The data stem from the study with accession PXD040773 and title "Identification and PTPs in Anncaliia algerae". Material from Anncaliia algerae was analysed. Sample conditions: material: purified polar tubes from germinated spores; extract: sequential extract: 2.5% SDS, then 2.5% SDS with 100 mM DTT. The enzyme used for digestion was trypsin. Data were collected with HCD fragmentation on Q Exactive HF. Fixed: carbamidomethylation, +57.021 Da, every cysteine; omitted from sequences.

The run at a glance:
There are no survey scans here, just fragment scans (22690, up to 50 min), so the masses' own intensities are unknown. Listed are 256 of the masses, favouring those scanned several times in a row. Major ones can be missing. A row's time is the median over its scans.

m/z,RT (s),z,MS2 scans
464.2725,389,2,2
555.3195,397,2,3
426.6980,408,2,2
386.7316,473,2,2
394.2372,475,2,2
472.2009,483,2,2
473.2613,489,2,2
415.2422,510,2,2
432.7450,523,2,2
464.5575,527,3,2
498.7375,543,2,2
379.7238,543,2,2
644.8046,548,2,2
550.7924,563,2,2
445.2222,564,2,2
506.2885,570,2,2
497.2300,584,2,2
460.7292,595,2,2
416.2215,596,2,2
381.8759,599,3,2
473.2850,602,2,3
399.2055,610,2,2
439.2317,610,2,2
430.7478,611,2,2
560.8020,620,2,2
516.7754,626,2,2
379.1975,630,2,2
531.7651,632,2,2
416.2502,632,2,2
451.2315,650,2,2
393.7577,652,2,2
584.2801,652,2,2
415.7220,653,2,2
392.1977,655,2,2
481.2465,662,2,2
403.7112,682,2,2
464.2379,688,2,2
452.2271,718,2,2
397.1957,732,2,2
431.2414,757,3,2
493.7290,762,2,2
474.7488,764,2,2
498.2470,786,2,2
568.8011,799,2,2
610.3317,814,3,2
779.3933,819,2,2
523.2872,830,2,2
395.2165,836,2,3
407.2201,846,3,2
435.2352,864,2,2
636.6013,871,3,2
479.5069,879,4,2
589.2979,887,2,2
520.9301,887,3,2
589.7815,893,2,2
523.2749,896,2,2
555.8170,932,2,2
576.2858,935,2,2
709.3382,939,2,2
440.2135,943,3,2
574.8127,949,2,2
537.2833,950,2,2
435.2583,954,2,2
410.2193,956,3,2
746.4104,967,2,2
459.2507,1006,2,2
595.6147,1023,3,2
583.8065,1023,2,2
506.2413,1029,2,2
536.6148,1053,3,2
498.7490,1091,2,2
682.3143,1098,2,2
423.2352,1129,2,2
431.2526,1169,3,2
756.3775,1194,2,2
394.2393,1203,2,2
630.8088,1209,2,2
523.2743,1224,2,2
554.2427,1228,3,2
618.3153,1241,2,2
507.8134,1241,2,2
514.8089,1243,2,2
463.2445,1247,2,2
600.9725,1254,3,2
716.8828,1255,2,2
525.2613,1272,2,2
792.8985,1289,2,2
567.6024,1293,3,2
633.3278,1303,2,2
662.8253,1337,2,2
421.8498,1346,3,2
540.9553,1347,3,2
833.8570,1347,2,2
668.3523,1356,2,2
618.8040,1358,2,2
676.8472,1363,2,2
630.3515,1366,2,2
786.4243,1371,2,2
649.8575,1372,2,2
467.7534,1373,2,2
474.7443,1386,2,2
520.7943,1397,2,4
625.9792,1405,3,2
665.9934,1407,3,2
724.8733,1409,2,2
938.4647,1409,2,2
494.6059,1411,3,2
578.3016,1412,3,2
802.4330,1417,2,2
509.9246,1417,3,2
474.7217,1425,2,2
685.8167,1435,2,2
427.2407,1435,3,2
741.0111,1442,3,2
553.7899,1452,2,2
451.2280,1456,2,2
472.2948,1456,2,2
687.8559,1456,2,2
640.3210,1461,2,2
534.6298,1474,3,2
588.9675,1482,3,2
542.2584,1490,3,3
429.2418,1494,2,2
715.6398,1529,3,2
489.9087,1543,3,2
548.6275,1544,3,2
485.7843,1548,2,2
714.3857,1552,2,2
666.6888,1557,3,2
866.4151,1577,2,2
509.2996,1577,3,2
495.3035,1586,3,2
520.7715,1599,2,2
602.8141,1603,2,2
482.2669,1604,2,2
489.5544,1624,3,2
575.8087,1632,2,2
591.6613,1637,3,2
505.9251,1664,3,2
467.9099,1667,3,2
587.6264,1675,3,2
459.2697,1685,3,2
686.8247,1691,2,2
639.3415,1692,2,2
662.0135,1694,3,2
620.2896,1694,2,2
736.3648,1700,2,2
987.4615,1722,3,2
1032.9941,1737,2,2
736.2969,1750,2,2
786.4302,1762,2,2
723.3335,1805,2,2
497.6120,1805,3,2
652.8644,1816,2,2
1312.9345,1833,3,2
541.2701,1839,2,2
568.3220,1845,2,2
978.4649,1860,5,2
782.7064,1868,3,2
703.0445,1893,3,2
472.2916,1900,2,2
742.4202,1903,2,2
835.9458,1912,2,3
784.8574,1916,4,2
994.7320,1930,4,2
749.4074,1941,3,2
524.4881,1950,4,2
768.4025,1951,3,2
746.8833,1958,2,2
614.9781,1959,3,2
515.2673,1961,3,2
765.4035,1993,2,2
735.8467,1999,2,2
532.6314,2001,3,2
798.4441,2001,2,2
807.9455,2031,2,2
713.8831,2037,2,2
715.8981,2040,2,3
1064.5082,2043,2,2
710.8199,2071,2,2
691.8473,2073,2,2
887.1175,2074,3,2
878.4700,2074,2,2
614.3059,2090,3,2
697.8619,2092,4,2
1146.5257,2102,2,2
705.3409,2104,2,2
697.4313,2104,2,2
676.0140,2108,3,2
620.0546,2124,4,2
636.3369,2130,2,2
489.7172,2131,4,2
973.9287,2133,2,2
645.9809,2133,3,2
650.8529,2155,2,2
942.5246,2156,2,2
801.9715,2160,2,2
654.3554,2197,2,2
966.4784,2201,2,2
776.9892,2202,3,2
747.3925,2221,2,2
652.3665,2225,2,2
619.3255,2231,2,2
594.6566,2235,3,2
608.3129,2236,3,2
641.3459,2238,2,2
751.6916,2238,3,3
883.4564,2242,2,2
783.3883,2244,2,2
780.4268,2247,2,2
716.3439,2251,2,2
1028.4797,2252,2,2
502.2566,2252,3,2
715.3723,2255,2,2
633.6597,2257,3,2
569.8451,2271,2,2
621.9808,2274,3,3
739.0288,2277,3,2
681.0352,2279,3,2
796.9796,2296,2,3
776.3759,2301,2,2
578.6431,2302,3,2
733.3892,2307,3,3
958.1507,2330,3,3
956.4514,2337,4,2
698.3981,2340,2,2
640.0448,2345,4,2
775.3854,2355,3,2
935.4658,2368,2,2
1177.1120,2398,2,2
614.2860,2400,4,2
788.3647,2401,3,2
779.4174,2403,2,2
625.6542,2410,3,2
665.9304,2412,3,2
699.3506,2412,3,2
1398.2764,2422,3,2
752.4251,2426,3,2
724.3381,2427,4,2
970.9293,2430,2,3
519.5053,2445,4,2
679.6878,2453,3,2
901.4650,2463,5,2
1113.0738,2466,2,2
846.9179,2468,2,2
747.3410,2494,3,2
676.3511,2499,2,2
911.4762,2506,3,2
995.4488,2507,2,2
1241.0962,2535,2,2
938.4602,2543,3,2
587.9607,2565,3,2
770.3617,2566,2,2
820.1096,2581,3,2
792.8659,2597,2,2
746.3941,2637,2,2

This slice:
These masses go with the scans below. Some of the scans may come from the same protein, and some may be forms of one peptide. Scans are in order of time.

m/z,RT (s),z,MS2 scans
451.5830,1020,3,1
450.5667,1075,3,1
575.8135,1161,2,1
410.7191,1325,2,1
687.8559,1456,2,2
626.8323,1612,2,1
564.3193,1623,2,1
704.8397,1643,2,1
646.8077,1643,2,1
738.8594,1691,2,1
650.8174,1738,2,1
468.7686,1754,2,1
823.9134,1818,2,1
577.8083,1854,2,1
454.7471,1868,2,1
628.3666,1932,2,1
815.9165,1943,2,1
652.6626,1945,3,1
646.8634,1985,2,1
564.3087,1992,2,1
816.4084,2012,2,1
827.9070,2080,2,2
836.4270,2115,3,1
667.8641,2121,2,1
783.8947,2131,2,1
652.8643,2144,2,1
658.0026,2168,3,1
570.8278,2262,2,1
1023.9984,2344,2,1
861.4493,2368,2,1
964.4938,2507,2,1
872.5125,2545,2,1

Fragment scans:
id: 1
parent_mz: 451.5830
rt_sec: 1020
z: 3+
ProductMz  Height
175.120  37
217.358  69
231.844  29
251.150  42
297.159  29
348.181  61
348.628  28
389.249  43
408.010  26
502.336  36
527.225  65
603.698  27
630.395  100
Ions assigned: y1 175.120; y3 389.249; y4 502.336; y5 630.395; b2 251.150; b4 527.225
Assignment: LHEM(+15.99)PVQITIR (confidence 0.99)
From: 40S ribosomal protein S3 (H312_02565, A0A059EYZ1)

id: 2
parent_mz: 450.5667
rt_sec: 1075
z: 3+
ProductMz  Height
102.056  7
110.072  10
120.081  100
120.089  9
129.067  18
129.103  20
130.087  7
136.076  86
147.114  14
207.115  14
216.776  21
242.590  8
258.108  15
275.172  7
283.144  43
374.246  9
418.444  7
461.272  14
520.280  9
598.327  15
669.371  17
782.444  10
Ions assigned: y1 147.114; y3 275.172; y4 374.246; y5 461.272; y6 598.327; y7 669.371; y8 782.444; y11(2+) 520.280; y1-18 129.103; y1-17 130.087; a2 283.144; int. AG 129.067; int. AGE 258.108; immonium E 102.056; immonium H 110.072; immonium F 120.081; immonium Y 136.076
Assignment: FYAGEIAHSVGAK (confidence 0.99)
From: 60S ribosomal protein L32 (H312_01300, A0A059F2R9)

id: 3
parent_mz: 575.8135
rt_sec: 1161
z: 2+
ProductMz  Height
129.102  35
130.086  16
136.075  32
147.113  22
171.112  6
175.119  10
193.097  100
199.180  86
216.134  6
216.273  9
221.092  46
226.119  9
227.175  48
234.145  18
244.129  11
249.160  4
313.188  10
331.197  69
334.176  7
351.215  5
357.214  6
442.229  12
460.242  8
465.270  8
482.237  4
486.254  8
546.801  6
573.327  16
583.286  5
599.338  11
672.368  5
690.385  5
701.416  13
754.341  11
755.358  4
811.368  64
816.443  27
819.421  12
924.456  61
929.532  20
Ions assigned: y1 175.119; y4 482.237; y5 583.286; y7 754.341; y8 811.368; y9 924.456; b2 227.175; a2 199.180; immonium Y 136.075
Assignment: LLLGGNTSGYR (confidence 0.95)
From: 40S ribosomal protein S6 (H312_01338, A0A059F238)
Probably co-isolated: GYLDKLEPSK (2+), giving y1 147.113; b2 221.092; y2 234.145; y3 331.197; b3 334.176; y4 460.242; y5 573.327; b6 690.385; y6 701.416; y7 816.443; b7 819.421; y8 929.532

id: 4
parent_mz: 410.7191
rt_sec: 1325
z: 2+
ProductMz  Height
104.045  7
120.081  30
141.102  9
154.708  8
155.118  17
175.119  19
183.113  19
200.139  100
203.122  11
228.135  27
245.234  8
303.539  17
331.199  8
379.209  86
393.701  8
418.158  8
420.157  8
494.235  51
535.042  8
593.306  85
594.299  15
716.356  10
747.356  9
Ions assigned: y1 175.119; y3 379.209; y4 494.235; y5 593.306; b2 228.135; a2 200.139; immonium F 120.081
Assignment: NLVDGFR (confidence 0.95)
From: 60S ribosomal protein L32 (H312_01300, A0A059F2R9)

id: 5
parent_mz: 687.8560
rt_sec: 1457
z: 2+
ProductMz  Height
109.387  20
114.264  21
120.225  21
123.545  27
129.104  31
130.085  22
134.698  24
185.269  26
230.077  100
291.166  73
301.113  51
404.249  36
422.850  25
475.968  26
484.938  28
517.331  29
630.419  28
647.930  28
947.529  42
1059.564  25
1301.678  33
Ions assigned: y3 291.166; y4 404.249; y5 517.331; y6 630.419; b3 230.077; b4 301.113; y1-18 129.104; y1-17 130.085
Assignment: DGGAQGCVIIISGK (confidence 0.90)
From: 40S ribosomal protein S3 (H312_02565, A0A059EYZ1)

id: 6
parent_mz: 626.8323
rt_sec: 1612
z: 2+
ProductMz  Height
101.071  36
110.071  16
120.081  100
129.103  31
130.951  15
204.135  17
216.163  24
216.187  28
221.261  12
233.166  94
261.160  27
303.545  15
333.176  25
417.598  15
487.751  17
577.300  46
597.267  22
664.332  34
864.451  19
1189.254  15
Ions assigned: y2 204.135; y3 333.176; y5 577.300; y6 664.332; y8 864.451; b2 261.160; y1-18 129.103; y9-18(2+) 487.751; a2 233.166; immonium Q 101.071; immonium F 120.081
Assignment: FIQSISPFEGK (confidence 0.99)
From: Uncharacterized protein (H312_01141, A0A059F335)

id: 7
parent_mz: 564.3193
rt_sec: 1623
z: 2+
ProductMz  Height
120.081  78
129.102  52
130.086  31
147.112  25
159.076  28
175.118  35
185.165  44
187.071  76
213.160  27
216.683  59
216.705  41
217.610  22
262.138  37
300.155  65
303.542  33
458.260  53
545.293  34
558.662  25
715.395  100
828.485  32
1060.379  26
Ions assigned: y1 147.112; y2 262.138; y4 458.260; y5 545.293; y7 715.395; y8 828.485; b2 187.071; b3 300.155; y1-18 129.102; y1-17 130.086; a2 159.076
Assignment: GELLGLSPVDK (confidence 0.99)
From: COPA/B TPR domain-containing protein (H312_03278, A0A059EX45)

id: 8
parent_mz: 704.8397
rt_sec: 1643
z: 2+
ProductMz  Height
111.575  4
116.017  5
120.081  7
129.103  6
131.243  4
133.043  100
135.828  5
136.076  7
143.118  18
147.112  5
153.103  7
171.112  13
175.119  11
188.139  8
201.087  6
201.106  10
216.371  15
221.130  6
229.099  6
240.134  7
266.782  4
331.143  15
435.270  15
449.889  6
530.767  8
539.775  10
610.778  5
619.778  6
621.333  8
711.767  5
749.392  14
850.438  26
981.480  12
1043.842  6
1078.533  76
Ions assigned: y1 175.119; y3 435.270; y5 621.333; y6 749.392; y7 850.438; y8 981.480; y9 1078.533; y9(2+) 539.775; b2 171.112; b3 331.143; y9-18(2+) 530.767; y10-18(2+) 610.778; b2-18 153.103; a2 143.118; int. PM-28 201.106; int. PM 229.099; immonium F 120.081; immonium C(cam) 133.043
Assignment: GLCPMTQADFIR (confidence 0.99)
From: 40S ribosomal protein S3 (H312_02565, A0A059EYZ1)

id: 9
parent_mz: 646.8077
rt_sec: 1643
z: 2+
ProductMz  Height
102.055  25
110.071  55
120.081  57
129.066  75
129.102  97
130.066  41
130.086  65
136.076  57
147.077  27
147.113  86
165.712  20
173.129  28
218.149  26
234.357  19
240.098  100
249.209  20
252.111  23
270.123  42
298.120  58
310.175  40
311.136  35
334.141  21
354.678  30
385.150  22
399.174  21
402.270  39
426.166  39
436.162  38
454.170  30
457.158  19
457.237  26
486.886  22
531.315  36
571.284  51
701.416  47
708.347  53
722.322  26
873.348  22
Ions assigned: y1 147.113; y2 310.175; y3 457.237; y4 571.284; y5 708.347; y5(2+) 354.678; b2 298.120; b3 385.150; b6 722.322; y1-18 129.102; y1-17 130.086; b4-18 454.170; a2 270.123; int. FY 311.136; int. HNF 399.174; immonium H 110.071; immonium F 120.081; immonium Y 136.076
Assignment: (-17.03)-QWSSIHNFYK (confidence 0.99)
From: Uncharacterized protein (H312_02261, A0A059F030)

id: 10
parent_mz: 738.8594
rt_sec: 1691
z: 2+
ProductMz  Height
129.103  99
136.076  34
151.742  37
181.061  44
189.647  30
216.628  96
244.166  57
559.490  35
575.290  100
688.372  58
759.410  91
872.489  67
Ions assigned: y5 575.290; y6 688.372; y7 759.410; y8 872.489
Assignment: NM(+15.99)DDLLAIASQNR (confidence 0.90)
From: 60S ribosomal protein L32 (H312_01300, A0A059F2R9)

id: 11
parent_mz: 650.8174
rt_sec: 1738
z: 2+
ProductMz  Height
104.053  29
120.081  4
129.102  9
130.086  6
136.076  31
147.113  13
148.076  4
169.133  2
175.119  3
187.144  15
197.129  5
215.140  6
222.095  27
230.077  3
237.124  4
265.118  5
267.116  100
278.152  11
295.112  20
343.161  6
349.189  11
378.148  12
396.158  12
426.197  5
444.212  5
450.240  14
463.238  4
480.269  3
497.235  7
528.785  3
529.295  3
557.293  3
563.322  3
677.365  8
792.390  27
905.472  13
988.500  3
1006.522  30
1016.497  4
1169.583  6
Ions assigned: y1 147.113; y2 278.152; y3 349.189; y4 450.240; y5 563.322; y6 677.365; y7 792.390; y8 905.472; y9 1006.522; y10 1169.583; b2 295.112; b3 396.158; y1-18 129.102; y1-17 130.086; y9-18 988.500; b3-18 378.148; a2 267.116; int. TI-28 187.144; int. TI-18 197.129; int. TI 215.140; int. DN 230.077; int. YT-28 237.124; int. YT 265.118; int. IDN 343.161; immonium M 104.053; immonium Y 136.076
Assignment: MYTIDNLTAMK (confidence 0.99)
From: 40S ribosomal protein S6 (H312_01338, A0A059F238)

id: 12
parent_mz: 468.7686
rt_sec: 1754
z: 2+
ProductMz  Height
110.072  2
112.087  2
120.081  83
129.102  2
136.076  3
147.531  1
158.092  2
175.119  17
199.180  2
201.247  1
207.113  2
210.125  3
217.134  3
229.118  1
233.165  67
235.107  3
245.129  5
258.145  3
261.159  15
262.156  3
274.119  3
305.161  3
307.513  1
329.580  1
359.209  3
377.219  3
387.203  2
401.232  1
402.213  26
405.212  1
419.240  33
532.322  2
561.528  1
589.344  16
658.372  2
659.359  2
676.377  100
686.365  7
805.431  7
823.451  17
Ions assigned: y1 175.119; y3 419.240; y4 532.322; y5 589.344; y6 676.377; y7 823.451; b2 261.159; b4 405.212; y1-17 158.092; y2-17 305.161; y3-18 401.232; y3-17 402.213; y6-18 658.372; y6-17 659.359; y7-18 805.431; b4-18 387.203; a2 233.165; a4 377.219; int. FS-28 207.113; int. PF-28 217.134; int. FS 235.107; int. PF 245.129; int. SGI 258.145; immonium R-17 112.087; immonium F 120.081
Assignment: LFSGIPFR (confidence 0.99)
From: 40S ribosomal protein S3 (H312_02565, A0A059EYZ1)

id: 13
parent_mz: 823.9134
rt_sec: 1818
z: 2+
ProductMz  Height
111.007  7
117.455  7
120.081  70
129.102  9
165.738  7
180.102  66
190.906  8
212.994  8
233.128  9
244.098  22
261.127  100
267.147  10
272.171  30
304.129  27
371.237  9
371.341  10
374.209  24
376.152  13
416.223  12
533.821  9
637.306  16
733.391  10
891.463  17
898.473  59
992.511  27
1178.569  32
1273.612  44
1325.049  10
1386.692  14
Ions assigned: y4 416.223; y9 898.473; y12 1273.612; y12(2+) 637.306; y13 1386.692; b2 261.127; b3 374.209; a2 233.128
Assignment: IM(+15.99)LPYDPTGINGPSR (confidence 0.90)
From: 40S ribosomal protein S3 (H312_02565, A0A059EYZ1)
Probably co-isolated: SSFFGETSANTFVPR (2+), giving y2 272.171; y3 371.237; y6 733.391; y8 891.463; y9 992.511; y11 1178.569

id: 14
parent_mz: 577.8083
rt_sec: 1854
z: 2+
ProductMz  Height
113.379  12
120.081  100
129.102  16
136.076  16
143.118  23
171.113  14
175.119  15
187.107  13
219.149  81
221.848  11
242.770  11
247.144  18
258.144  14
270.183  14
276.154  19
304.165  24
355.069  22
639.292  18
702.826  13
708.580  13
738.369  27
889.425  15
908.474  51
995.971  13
Ions assigned: y2 276.154; y5 639.292; y6 738.369; y8 908.474; b2 247.144; b3 304.165; y1-18 129.102; y2-18 258.144; a2 219.149; int. GI-28 143.118; int. GI 171.113; int. GIV 270.183; immonium F 120.081
Assignment: VFGIVFSEEK (confidence 0.99)
From: cysteine--tRNA ligase (H312_00755, A0A059F4F3)

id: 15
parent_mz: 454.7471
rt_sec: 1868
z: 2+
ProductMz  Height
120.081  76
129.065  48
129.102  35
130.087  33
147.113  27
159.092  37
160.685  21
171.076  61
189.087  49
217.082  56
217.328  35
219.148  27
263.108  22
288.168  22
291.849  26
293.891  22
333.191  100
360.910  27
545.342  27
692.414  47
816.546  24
Ions assigned: y1 147.113; y2 333.191; y4 545.342; y5 692.414; b2 217.082; y1-18 129.102; y1-17 130.087; a2 189.087; immonium F 120.081; immonium W 159.092
Assignment: TDFVLWK (confidence 0.80)
From: cysteine--tRNA ligase (H312_00755, A0A059F4F3), if the peptide is right

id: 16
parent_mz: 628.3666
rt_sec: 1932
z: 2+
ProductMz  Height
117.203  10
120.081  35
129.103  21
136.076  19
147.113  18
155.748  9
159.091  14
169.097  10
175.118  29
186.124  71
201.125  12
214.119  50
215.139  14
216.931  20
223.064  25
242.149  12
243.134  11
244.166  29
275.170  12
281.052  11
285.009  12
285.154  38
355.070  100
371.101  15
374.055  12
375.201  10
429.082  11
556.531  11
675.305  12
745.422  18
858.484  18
Ions assigned: y1 147.113; y2 275.170; y6 745.422; y7 858.484; b2 214.119; b3 285.154; y1-18 129.103; a2 186.124
Assignment: NVALILDEIQK (confidence 0.90)
From: Uncharacterized protein (H312_01445, A0A059F1K3)

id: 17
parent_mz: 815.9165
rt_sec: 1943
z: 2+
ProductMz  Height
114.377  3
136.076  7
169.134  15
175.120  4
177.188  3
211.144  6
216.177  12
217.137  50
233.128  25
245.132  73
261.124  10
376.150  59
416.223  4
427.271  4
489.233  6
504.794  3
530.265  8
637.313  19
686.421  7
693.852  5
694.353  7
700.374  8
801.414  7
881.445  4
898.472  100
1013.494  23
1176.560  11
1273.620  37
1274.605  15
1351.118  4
Compared with scan 13, this peptide measures about 15.99 Da lighter. The peaks in common include that scan's y4, y9, y12 and y12(2+). Shifted by that mass: that scan's b2 to 245.132.
Ions assigned: y1 175.120; y4 416.223; y5 530.265; y7 700.374; y8 801.414; y9 898.472; y10 1013.494; y11 1176.560; y12 1273.620; y12(2+) 637.313; y13(2+) 693.852; b2 245.132; y9-17 881.445; a2 217.137; int. LP 211.144; int. PY-28 233.128; int. PY 261.124; int. PYD 376.150; int. LPYD 489.233; immonium Y 136.076; y13(2+) 13C 694.353
Assignment: IMLPYDPTGINGPSR (confidence 0.99)
From: 40S ribosomal protein S3 (H312_02565, A0A059EYZ1)

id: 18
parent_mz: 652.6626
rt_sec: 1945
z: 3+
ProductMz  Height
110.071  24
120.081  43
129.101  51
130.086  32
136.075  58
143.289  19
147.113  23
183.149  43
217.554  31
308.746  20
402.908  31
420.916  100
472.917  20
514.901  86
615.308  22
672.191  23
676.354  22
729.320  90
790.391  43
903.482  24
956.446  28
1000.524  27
Ions assigned: y1 147.113; y6 676.354; y7 790.391; y8 903.482; y9 1000.524; b6 729.320; b8 956.446; y1-18 129.101; y1-17 130.086; immonium H 110.071; immonium F 120.081
Assignment: HDTFLDINPINSEAIEK (confidence 0.90)
From: Uncharacterized protein (H312_03282, A0A059EWT3)

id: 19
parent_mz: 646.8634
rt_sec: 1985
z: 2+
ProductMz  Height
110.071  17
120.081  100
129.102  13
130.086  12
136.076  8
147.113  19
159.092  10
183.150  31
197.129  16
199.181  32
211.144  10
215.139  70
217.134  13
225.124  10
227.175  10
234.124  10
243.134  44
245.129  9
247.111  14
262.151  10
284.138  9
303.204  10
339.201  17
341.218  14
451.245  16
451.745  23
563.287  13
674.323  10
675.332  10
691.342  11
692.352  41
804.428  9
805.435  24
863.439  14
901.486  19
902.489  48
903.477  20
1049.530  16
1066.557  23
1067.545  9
Ions assigned: y2 262.151; y6 692.352; y7 805.435; y9 1066.557; b2 227.175; b3 341.218; y6-17 675.332; y9-17 1049.530; a2 199.181; immonium F 120.081
Assignment: IINFISTIESR (confidence 0.99)
From: cysteine--tRNA ligase (H312_00755, A0A059F4F3)

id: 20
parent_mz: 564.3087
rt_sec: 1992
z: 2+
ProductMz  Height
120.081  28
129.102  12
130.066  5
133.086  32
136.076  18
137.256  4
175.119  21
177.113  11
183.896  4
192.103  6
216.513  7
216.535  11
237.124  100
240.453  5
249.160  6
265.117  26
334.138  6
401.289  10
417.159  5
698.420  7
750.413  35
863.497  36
Ions assigned: y1 175.119; y3 401.289; y6 750.413; y7 863.497; b2 265.117; a2 237.124; immonium F 120.081; immonium Y 136.076
Assignment: TYISFDIIR (confidence 0.99)
From: cysteine--tRNA ligase (H312_00755, A0A059F4F3)

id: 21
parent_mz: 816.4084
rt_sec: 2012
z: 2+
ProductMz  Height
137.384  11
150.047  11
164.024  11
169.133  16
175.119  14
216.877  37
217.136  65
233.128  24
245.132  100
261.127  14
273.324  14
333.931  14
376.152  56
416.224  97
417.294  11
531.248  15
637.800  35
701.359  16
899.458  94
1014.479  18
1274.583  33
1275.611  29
Compared with scan 17, the neutral mass is about 0.98 Da heavier. Shared peaks include scan 17's b2, y1 and y4. Shifted by that mass: that scan's y5 to 531.248, y7 to 701.359, y9 to 899.458, y10 to 1014.479, y12 to 1274.583.
Ions assigned: y1 175.119; y4 416.224; y5 531.248; y7 701.359; y9 899.458; y10 1014.479; y12 1274.583; y12(2+) 637.800; b2 245.132; a2 217.136; int. PYD 376.152
Assignment: IMLPYDPTGIN(+0.98)GPSR (confidence 0.99)
From: 40S ribosomal protein S3 (H312_02565, A0A059EYZ1)

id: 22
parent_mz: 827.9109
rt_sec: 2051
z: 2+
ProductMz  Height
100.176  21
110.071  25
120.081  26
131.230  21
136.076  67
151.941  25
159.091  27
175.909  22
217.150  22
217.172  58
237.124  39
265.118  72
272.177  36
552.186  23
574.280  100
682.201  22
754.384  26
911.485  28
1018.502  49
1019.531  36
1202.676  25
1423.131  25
Ions assigned: y5 574.280; y9 1018.502; b2 265.118; a2 237.124; immonium F 120.081; immonium Y 136.076
Assignment: TYVCLPSFIPDSQK (confidence 0.50)
From: Proteasome subunit beta (H312_00699, A0A059F3X0), if the peptide is right

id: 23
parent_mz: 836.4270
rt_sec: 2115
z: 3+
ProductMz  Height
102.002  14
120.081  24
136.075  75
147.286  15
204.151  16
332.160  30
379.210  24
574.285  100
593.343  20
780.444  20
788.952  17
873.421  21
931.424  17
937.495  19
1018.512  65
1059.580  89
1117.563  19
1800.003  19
Ions assigned: y5 574.285; b3 379.210; b5 593.343; b9 1117.563; int. PSF 332.160; immonium F 120.081; immonium Y 136.075
Assignment: IHQITPYTYVCLPSFIPDSQK (confidence 0.90)
From: Proteasome subunit beta (H312_00699, A0A059F3X0)

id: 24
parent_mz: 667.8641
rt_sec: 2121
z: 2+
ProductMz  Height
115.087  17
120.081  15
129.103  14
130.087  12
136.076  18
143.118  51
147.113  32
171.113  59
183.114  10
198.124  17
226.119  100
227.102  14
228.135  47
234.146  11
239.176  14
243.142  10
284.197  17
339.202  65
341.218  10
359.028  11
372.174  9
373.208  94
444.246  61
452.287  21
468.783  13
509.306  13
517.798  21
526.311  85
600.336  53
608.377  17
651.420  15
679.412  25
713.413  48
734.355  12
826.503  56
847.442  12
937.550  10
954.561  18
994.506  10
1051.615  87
Ions assigned: y1 147.113; y2 234.146; y6 734.355; y7 847.442; y8 994.506; b2 228.135; b3 341.218; y1-18 129.103; y1-17 130.087; immonium F 120.081
Assignment: INLFIEELESK (confidence 0.90)
From: cysteine--tRNA ligase (H312_00755, A0A059F4F3)
Probably co-isolated: GLIPQLIGVAPEK (2+), giving b2 171.113; b3 284.197; y3 373.208; y4 444.246; b5 509.306; y6 600.336; y8 826.503; y9 954.561; y10 1051.615

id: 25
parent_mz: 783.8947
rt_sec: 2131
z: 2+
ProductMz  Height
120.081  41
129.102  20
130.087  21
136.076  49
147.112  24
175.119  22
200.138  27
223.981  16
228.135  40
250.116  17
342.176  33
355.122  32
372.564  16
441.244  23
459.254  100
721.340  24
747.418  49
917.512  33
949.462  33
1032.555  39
Ions assigned: y1 147.112; y4 459.254; y6 721.340; y8 949.462; b2 228.135; b3 342.176; y1-18 129.102; y1-17 130.087; y4-18 441.244; a2 200.138; immonium F 120.081; immonium Y 136.076
Assignment: INNYIDLFDPNTK (confidence 0.99)
From: COPA/B TPR domain-containing protein (H312_03278, A0A059EX45)

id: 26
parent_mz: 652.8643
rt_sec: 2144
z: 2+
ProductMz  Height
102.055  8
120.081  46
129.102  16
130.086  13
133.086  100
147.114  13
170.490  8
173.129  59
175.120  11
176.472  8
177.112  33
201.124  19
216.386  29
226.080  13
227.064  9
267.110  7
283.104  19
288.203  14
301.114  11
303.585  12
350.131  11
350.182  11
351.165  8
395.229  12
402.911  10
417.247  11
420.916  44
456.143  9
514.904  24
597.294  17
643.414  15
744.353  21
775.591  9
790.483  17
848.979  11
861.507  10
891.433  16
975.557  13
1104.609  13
Ions assigned: y1 175.120; y2 288.203; y3 417.247; y5 643.414; y6 790.483; y8 975.557; y9 1104.609; b2 201.124; a2 173.129; immonium E 102.055; immonium F 120.081
Assignment: SIENAFLLEIR (confidence 0.99)
From: COPA/B TPR domain-containing protein (H312_03278, A0A059EX45)

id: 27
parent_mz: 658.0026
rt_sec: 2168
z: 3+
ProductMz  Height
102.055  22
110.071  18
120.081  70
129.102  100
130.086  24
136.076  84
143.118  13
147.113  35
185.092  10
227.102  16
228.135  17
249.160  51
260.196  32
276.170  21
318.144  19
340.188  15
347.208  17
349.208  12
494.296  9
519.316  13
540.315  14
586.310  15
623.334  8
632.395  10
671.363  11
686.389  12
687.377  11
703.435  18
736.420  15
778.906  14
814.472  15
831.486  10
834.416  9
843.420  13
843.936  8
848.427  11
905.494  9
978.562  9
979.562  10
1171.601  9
Ions assigned: y1 147.113; y2 260.196; y4 494.296; y5 623.334; y6 736.420; y15(2+) 848.427; y1-18 129.102; y1-17 130.086; y7-18 831.486; a2 249.160; immonium E 102.055; immonium F 120.081; immonium Y 136.076
Assignment: YLDAESDKNSIIESFLK (confidence 0.90)
From: Uncharacterized protein (H312_02597, A0A059EZ67)

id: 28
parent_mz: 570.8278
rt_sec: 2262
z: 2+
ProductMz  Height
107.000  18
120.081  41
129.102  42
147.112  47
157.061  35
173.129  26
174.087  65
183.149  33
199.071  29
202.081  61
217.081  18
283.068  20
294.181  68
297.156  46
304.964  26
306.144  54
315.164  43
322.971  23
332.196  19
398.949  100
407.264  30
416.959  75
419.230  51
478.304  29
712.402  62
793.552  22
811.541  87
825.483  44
Ions assigned: y1 147.112; y2 294.181; y3 407.264; y4 478.304; y6 712.402; y7 825.483; b2 202.081; b3 315.164; y1-18 129.102; b3-18 297.156; a2 174.087; int. SFA 306.144; int. FAI 332.196; int. LSFA 419.230; immonium F 120.081
Assignment: NSLLSFAIFK at M+1 (confidence 0.99)
From: Uncharacterized protein (H312_02597, A0A059EZ67)

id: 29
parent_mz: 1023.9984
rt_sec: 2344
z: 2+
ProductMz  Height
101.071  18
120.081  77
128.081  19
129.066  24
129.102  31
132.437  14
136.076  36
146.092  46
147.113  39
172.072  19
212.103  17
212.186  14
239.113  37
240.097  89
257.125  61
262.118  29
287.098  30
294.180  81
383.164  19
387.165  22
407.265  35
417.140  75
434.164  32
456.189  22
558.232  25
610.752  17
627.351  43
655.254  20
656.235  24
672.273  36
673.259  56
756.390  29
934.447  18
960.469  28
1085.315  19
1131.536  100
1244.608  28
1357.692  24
Ions assigned: y1 147.113; y2 294.180; y3 407.265; y5 627.351; y6 756.390; y8 960.469; y10 1131.536; y11 1244.608; y12 1357.692; b2 257.125; y1-18 129.102; b2-18 239.113; b2-17 240.097; b3-17 387.165; b5-17 558.232; b6-18 672.273; b6-17 673.259; a1 101.071; int. NG 172.072; int. FN 262.118; int. NGD 287.098; int. FNGD 434.164; immonium F 120.081; immonium Y 136.076
Assignment: QQFNGDLIGNGFEGYIFK (confidence 0.99)
From: 40S ribosomal protein S6 (H312_01338, A0A059F238)

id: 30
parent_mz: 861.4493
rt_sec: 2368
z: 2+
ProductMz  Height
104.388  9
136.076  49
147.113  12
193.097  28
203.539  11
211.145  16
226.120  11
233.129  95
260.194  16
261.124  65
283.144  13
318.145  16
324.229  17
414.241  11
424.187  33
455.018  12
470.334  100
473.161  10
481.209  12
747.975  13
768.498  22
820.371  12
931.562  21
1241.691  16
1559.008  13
Ions assigned: y1 147.113; y2 260.194; y4 470.334; y7 768.498; y8 931.562; y10 1241.691; b3 318.145; b4 481.209; a2 193.097; int. IP 211.145; int. YP-28 233.129; int. YP 261.124; int. IPL 324.229; int. YPY 424.187; immonium Y 136.076
Assignment: GYPYYFYANIPLLK (confidence 0.99)
From: Uncharacterized protein (H312_02597, A0A059EZ67)

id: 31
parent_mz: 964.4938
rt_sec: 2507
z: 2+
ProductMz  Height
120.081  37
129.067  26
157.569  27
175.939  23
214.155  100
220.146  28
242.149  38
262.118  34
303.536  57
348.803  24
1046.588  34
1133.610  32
Ions assigned: y9 1046.588; y10 1133.610; b2 242.149; a2 214.155; int. FN 262.118; immonium F 120.081
Assignment: QIFNEYSPIVDLFQSK (confidence 0.60)
From: Uncharacterized protein (H312_01141, A0A059F335), if the peptide is right

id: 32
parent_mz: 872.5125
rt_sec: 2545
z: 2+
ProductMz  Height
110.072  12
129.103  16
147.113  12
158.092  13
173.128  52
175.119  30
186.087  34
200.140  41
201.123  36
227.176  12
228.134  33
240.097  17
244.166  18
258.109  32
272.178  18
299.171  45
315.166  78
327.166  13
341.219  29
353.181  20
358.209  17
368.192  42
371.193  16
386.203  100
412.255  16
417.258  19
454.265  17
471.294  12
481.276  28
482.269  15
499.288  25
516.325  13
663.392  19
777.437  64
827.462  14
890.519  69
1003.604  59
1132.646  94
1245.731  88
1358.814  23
Ions assigned: y1 175.119; y3 417.258; y4 516.325; y5 663.392; y6 777.437; y7 890.519; y8 1003.604; y9 1132.646; y10 1245.731; y11 1358.814; b2 201.123; b3 315.166; b4 386.203; b5 499.288; y1-17 158.092; b4-18 368.192; b5-18 481.276; a2 173.128; a4 358.209; a5 471.294; int. NA 186.087; int. IN-28 200.140; int. LL 227.176; int. IN 228.134; int. INA 299.171; int. LIN 341.219; int. INAL 412.255
Assignment: SINALLELINFVNKR (confidence 0.99)
From: cysteine--tRNA ligase (H312_00755, A0A059F4F3)

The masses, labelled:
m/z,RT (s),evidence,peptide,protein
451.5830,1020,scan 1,LHEM(+15.99)PVQITIR,40S ribosomal protein S3 (A0A059EYZ1)
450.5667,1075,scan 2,FYAGEIAHSVGAK,60S ribosomal protein L32 (A0A059F2R9)
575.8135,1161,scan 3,LLLGGNTSGYR,40S ribosomal protein S6 (A0A059F238)
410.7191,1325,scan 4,NLVDGFR,60S ribosomal protein L32 (A0A059F2R9)
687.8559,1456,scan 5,DGGAQGCVIIISGK,40S ribosomal protein S3 (A0A059EYZ1)
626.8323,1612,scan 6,FIQSISPFEGK,Uncharacterized protein (A0A059F335)
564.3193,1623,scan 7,GELLGLSPVDK,COPA/B TPR domain-containing protein (A0A059EX45)
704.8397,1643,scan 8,GLCPMTQADFIR,40S ribosomal protein S3 (A0A059EYZ1)
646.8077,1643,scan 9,(-17.03)-QWSSIHNFYK,Uncharacterized protein (A0A059F030)
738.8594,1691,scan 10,NM(+15.99)DDLLAIASQNR,60S ribosomal protein L32 (A0A059F2R9)
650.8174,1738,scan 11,MYTIDNLTAMK,40S ribosomal protein S6 (A0A059F238)
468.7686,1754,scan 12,LFSGIPFR,40S ribosomal protein S3 (A0A059EYZ1)
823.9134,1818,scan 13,IM(+15.99)LPYDPTGINGPSR,40S ribosomal protein S3 (A0A059EYZ1)
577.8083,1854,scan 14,VFGIVFSEEK,cysteine--tRNA ligase (A0A059F4F3)
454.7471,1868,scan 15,TDFVLWK (uncertain),"cysteine--tRNA ligase (A0A059F4F3), if the peptide is right"
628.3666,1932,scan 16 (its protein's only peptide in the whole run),NVALILDEIQK,Uncharacterized protein (A0A059F1K3) (rests on one peptide)
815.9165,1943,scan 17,IMLPYDPTGINGPSR,40S ribosomal protein S3 (A0A059EYZ1)
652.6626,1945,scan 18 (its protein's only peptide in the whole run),HDTFLDINPINSEAIEK,Uncharacterized protein (A0A059EWT3) (rests on one peptide)
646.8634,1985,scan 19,IINFISTIESR,cysteine--tRNA ligase (A0A059F4F3)
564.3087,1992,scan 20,TYISFDIIR,cysteine--tRNA ligase (A0A059F4F3)
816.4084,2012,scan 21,IMLPYDPTGIN(+0.98)GPSR,40S ribosomal protein S3 (A0A059EYZ1)
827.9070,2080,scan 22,TYVCLPSFIPDSQK (uncertain),"Proteasome subunit beta (A0A059F3X0), if the peptide is right"
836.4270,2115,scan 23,IHQITPYTYVCLPSFIPDSQK,Proteasome subunit beta (A0A059F3X0)
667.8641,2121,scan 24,INLFIEELESK,cysteine--tRNA ligase (A0A059F4F3)
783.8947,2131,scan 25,INNYIDLFDPNTK,COPA/B TPR domain-containing protein (A0A059EX45)
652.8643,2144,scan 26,SIENAFLLEIR,COPA/B TPR domain-containing protein (A0A059EX45)
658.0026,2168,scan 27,YLDAESDKNSIIESFLK,Uncharacterized protein (A0A059EZ67)
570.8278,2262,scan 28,NSLLSFAIFK at M+1,Uncharacterized protein (A0A059EZ67)
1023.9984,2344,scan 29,QQFNGDLIGNGFEGYIFK,40S ribosomal protein S6 (A0A059F238)
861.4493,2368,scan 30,GYPYYFYANIPLLK,Uncharacterized protein (A0A059EZ67)
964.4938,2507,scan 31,QIFNEYSPIVDLFQSK (uncertain),"Uncharacterized protein (A0A059F335), if the peptide is right"
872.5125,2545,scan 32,SINALLELINFVNKR,cysteine--tRNA ligase (A0A059F4F3)

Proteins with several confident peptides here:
- Scans 1, 5, 8, 12, 13, 17 and 21: 5 peptides of 40S ribosomal protein S3 (H312_02565, A0A059EYZ1). These scans cover residues 41-51, 95-106, 109-116, 128-141 and 188-202 of its 216 residues.
- Scans 2, 4 and 10: 3 peptides of 60S ribosomal protein L32 (H312_01300, A0A059F2R9). These scans cover residues 66-72 and 78-103 of its 132 residues.
- Scans 3, 11 and 29: 3 peptides of 40S ribosomal protein S6 (H312_01338, A0A059F238). These scans cover residues 15-25, 33-50 and 74-84 of its 215 residues.
- Scans 7, 25 and 26: 3 peptides of COPA/B TPR domain-containing protein (H312_03278, A0A059EX45). These scans cover residues 24-34, 77-87 and 175-187 of its 216 residues.
- Scans 14, 19, 20, 24 and 32: 5 peptides of cysteine--tRNA ligase (H312_00755, A0A059F4F3). These scans cover residues 57-65, 137-147, 332-342, 389-403 and 424-433 of its 495 residues. Scan 15 may belong here too.
- Scans 27, 28 and 30: 3 peptides of Uncharacterized protein (H312_02597, A0A059EZ67). These scans cover residues 73-89, 160-173 and 267-276 of its 284 residues.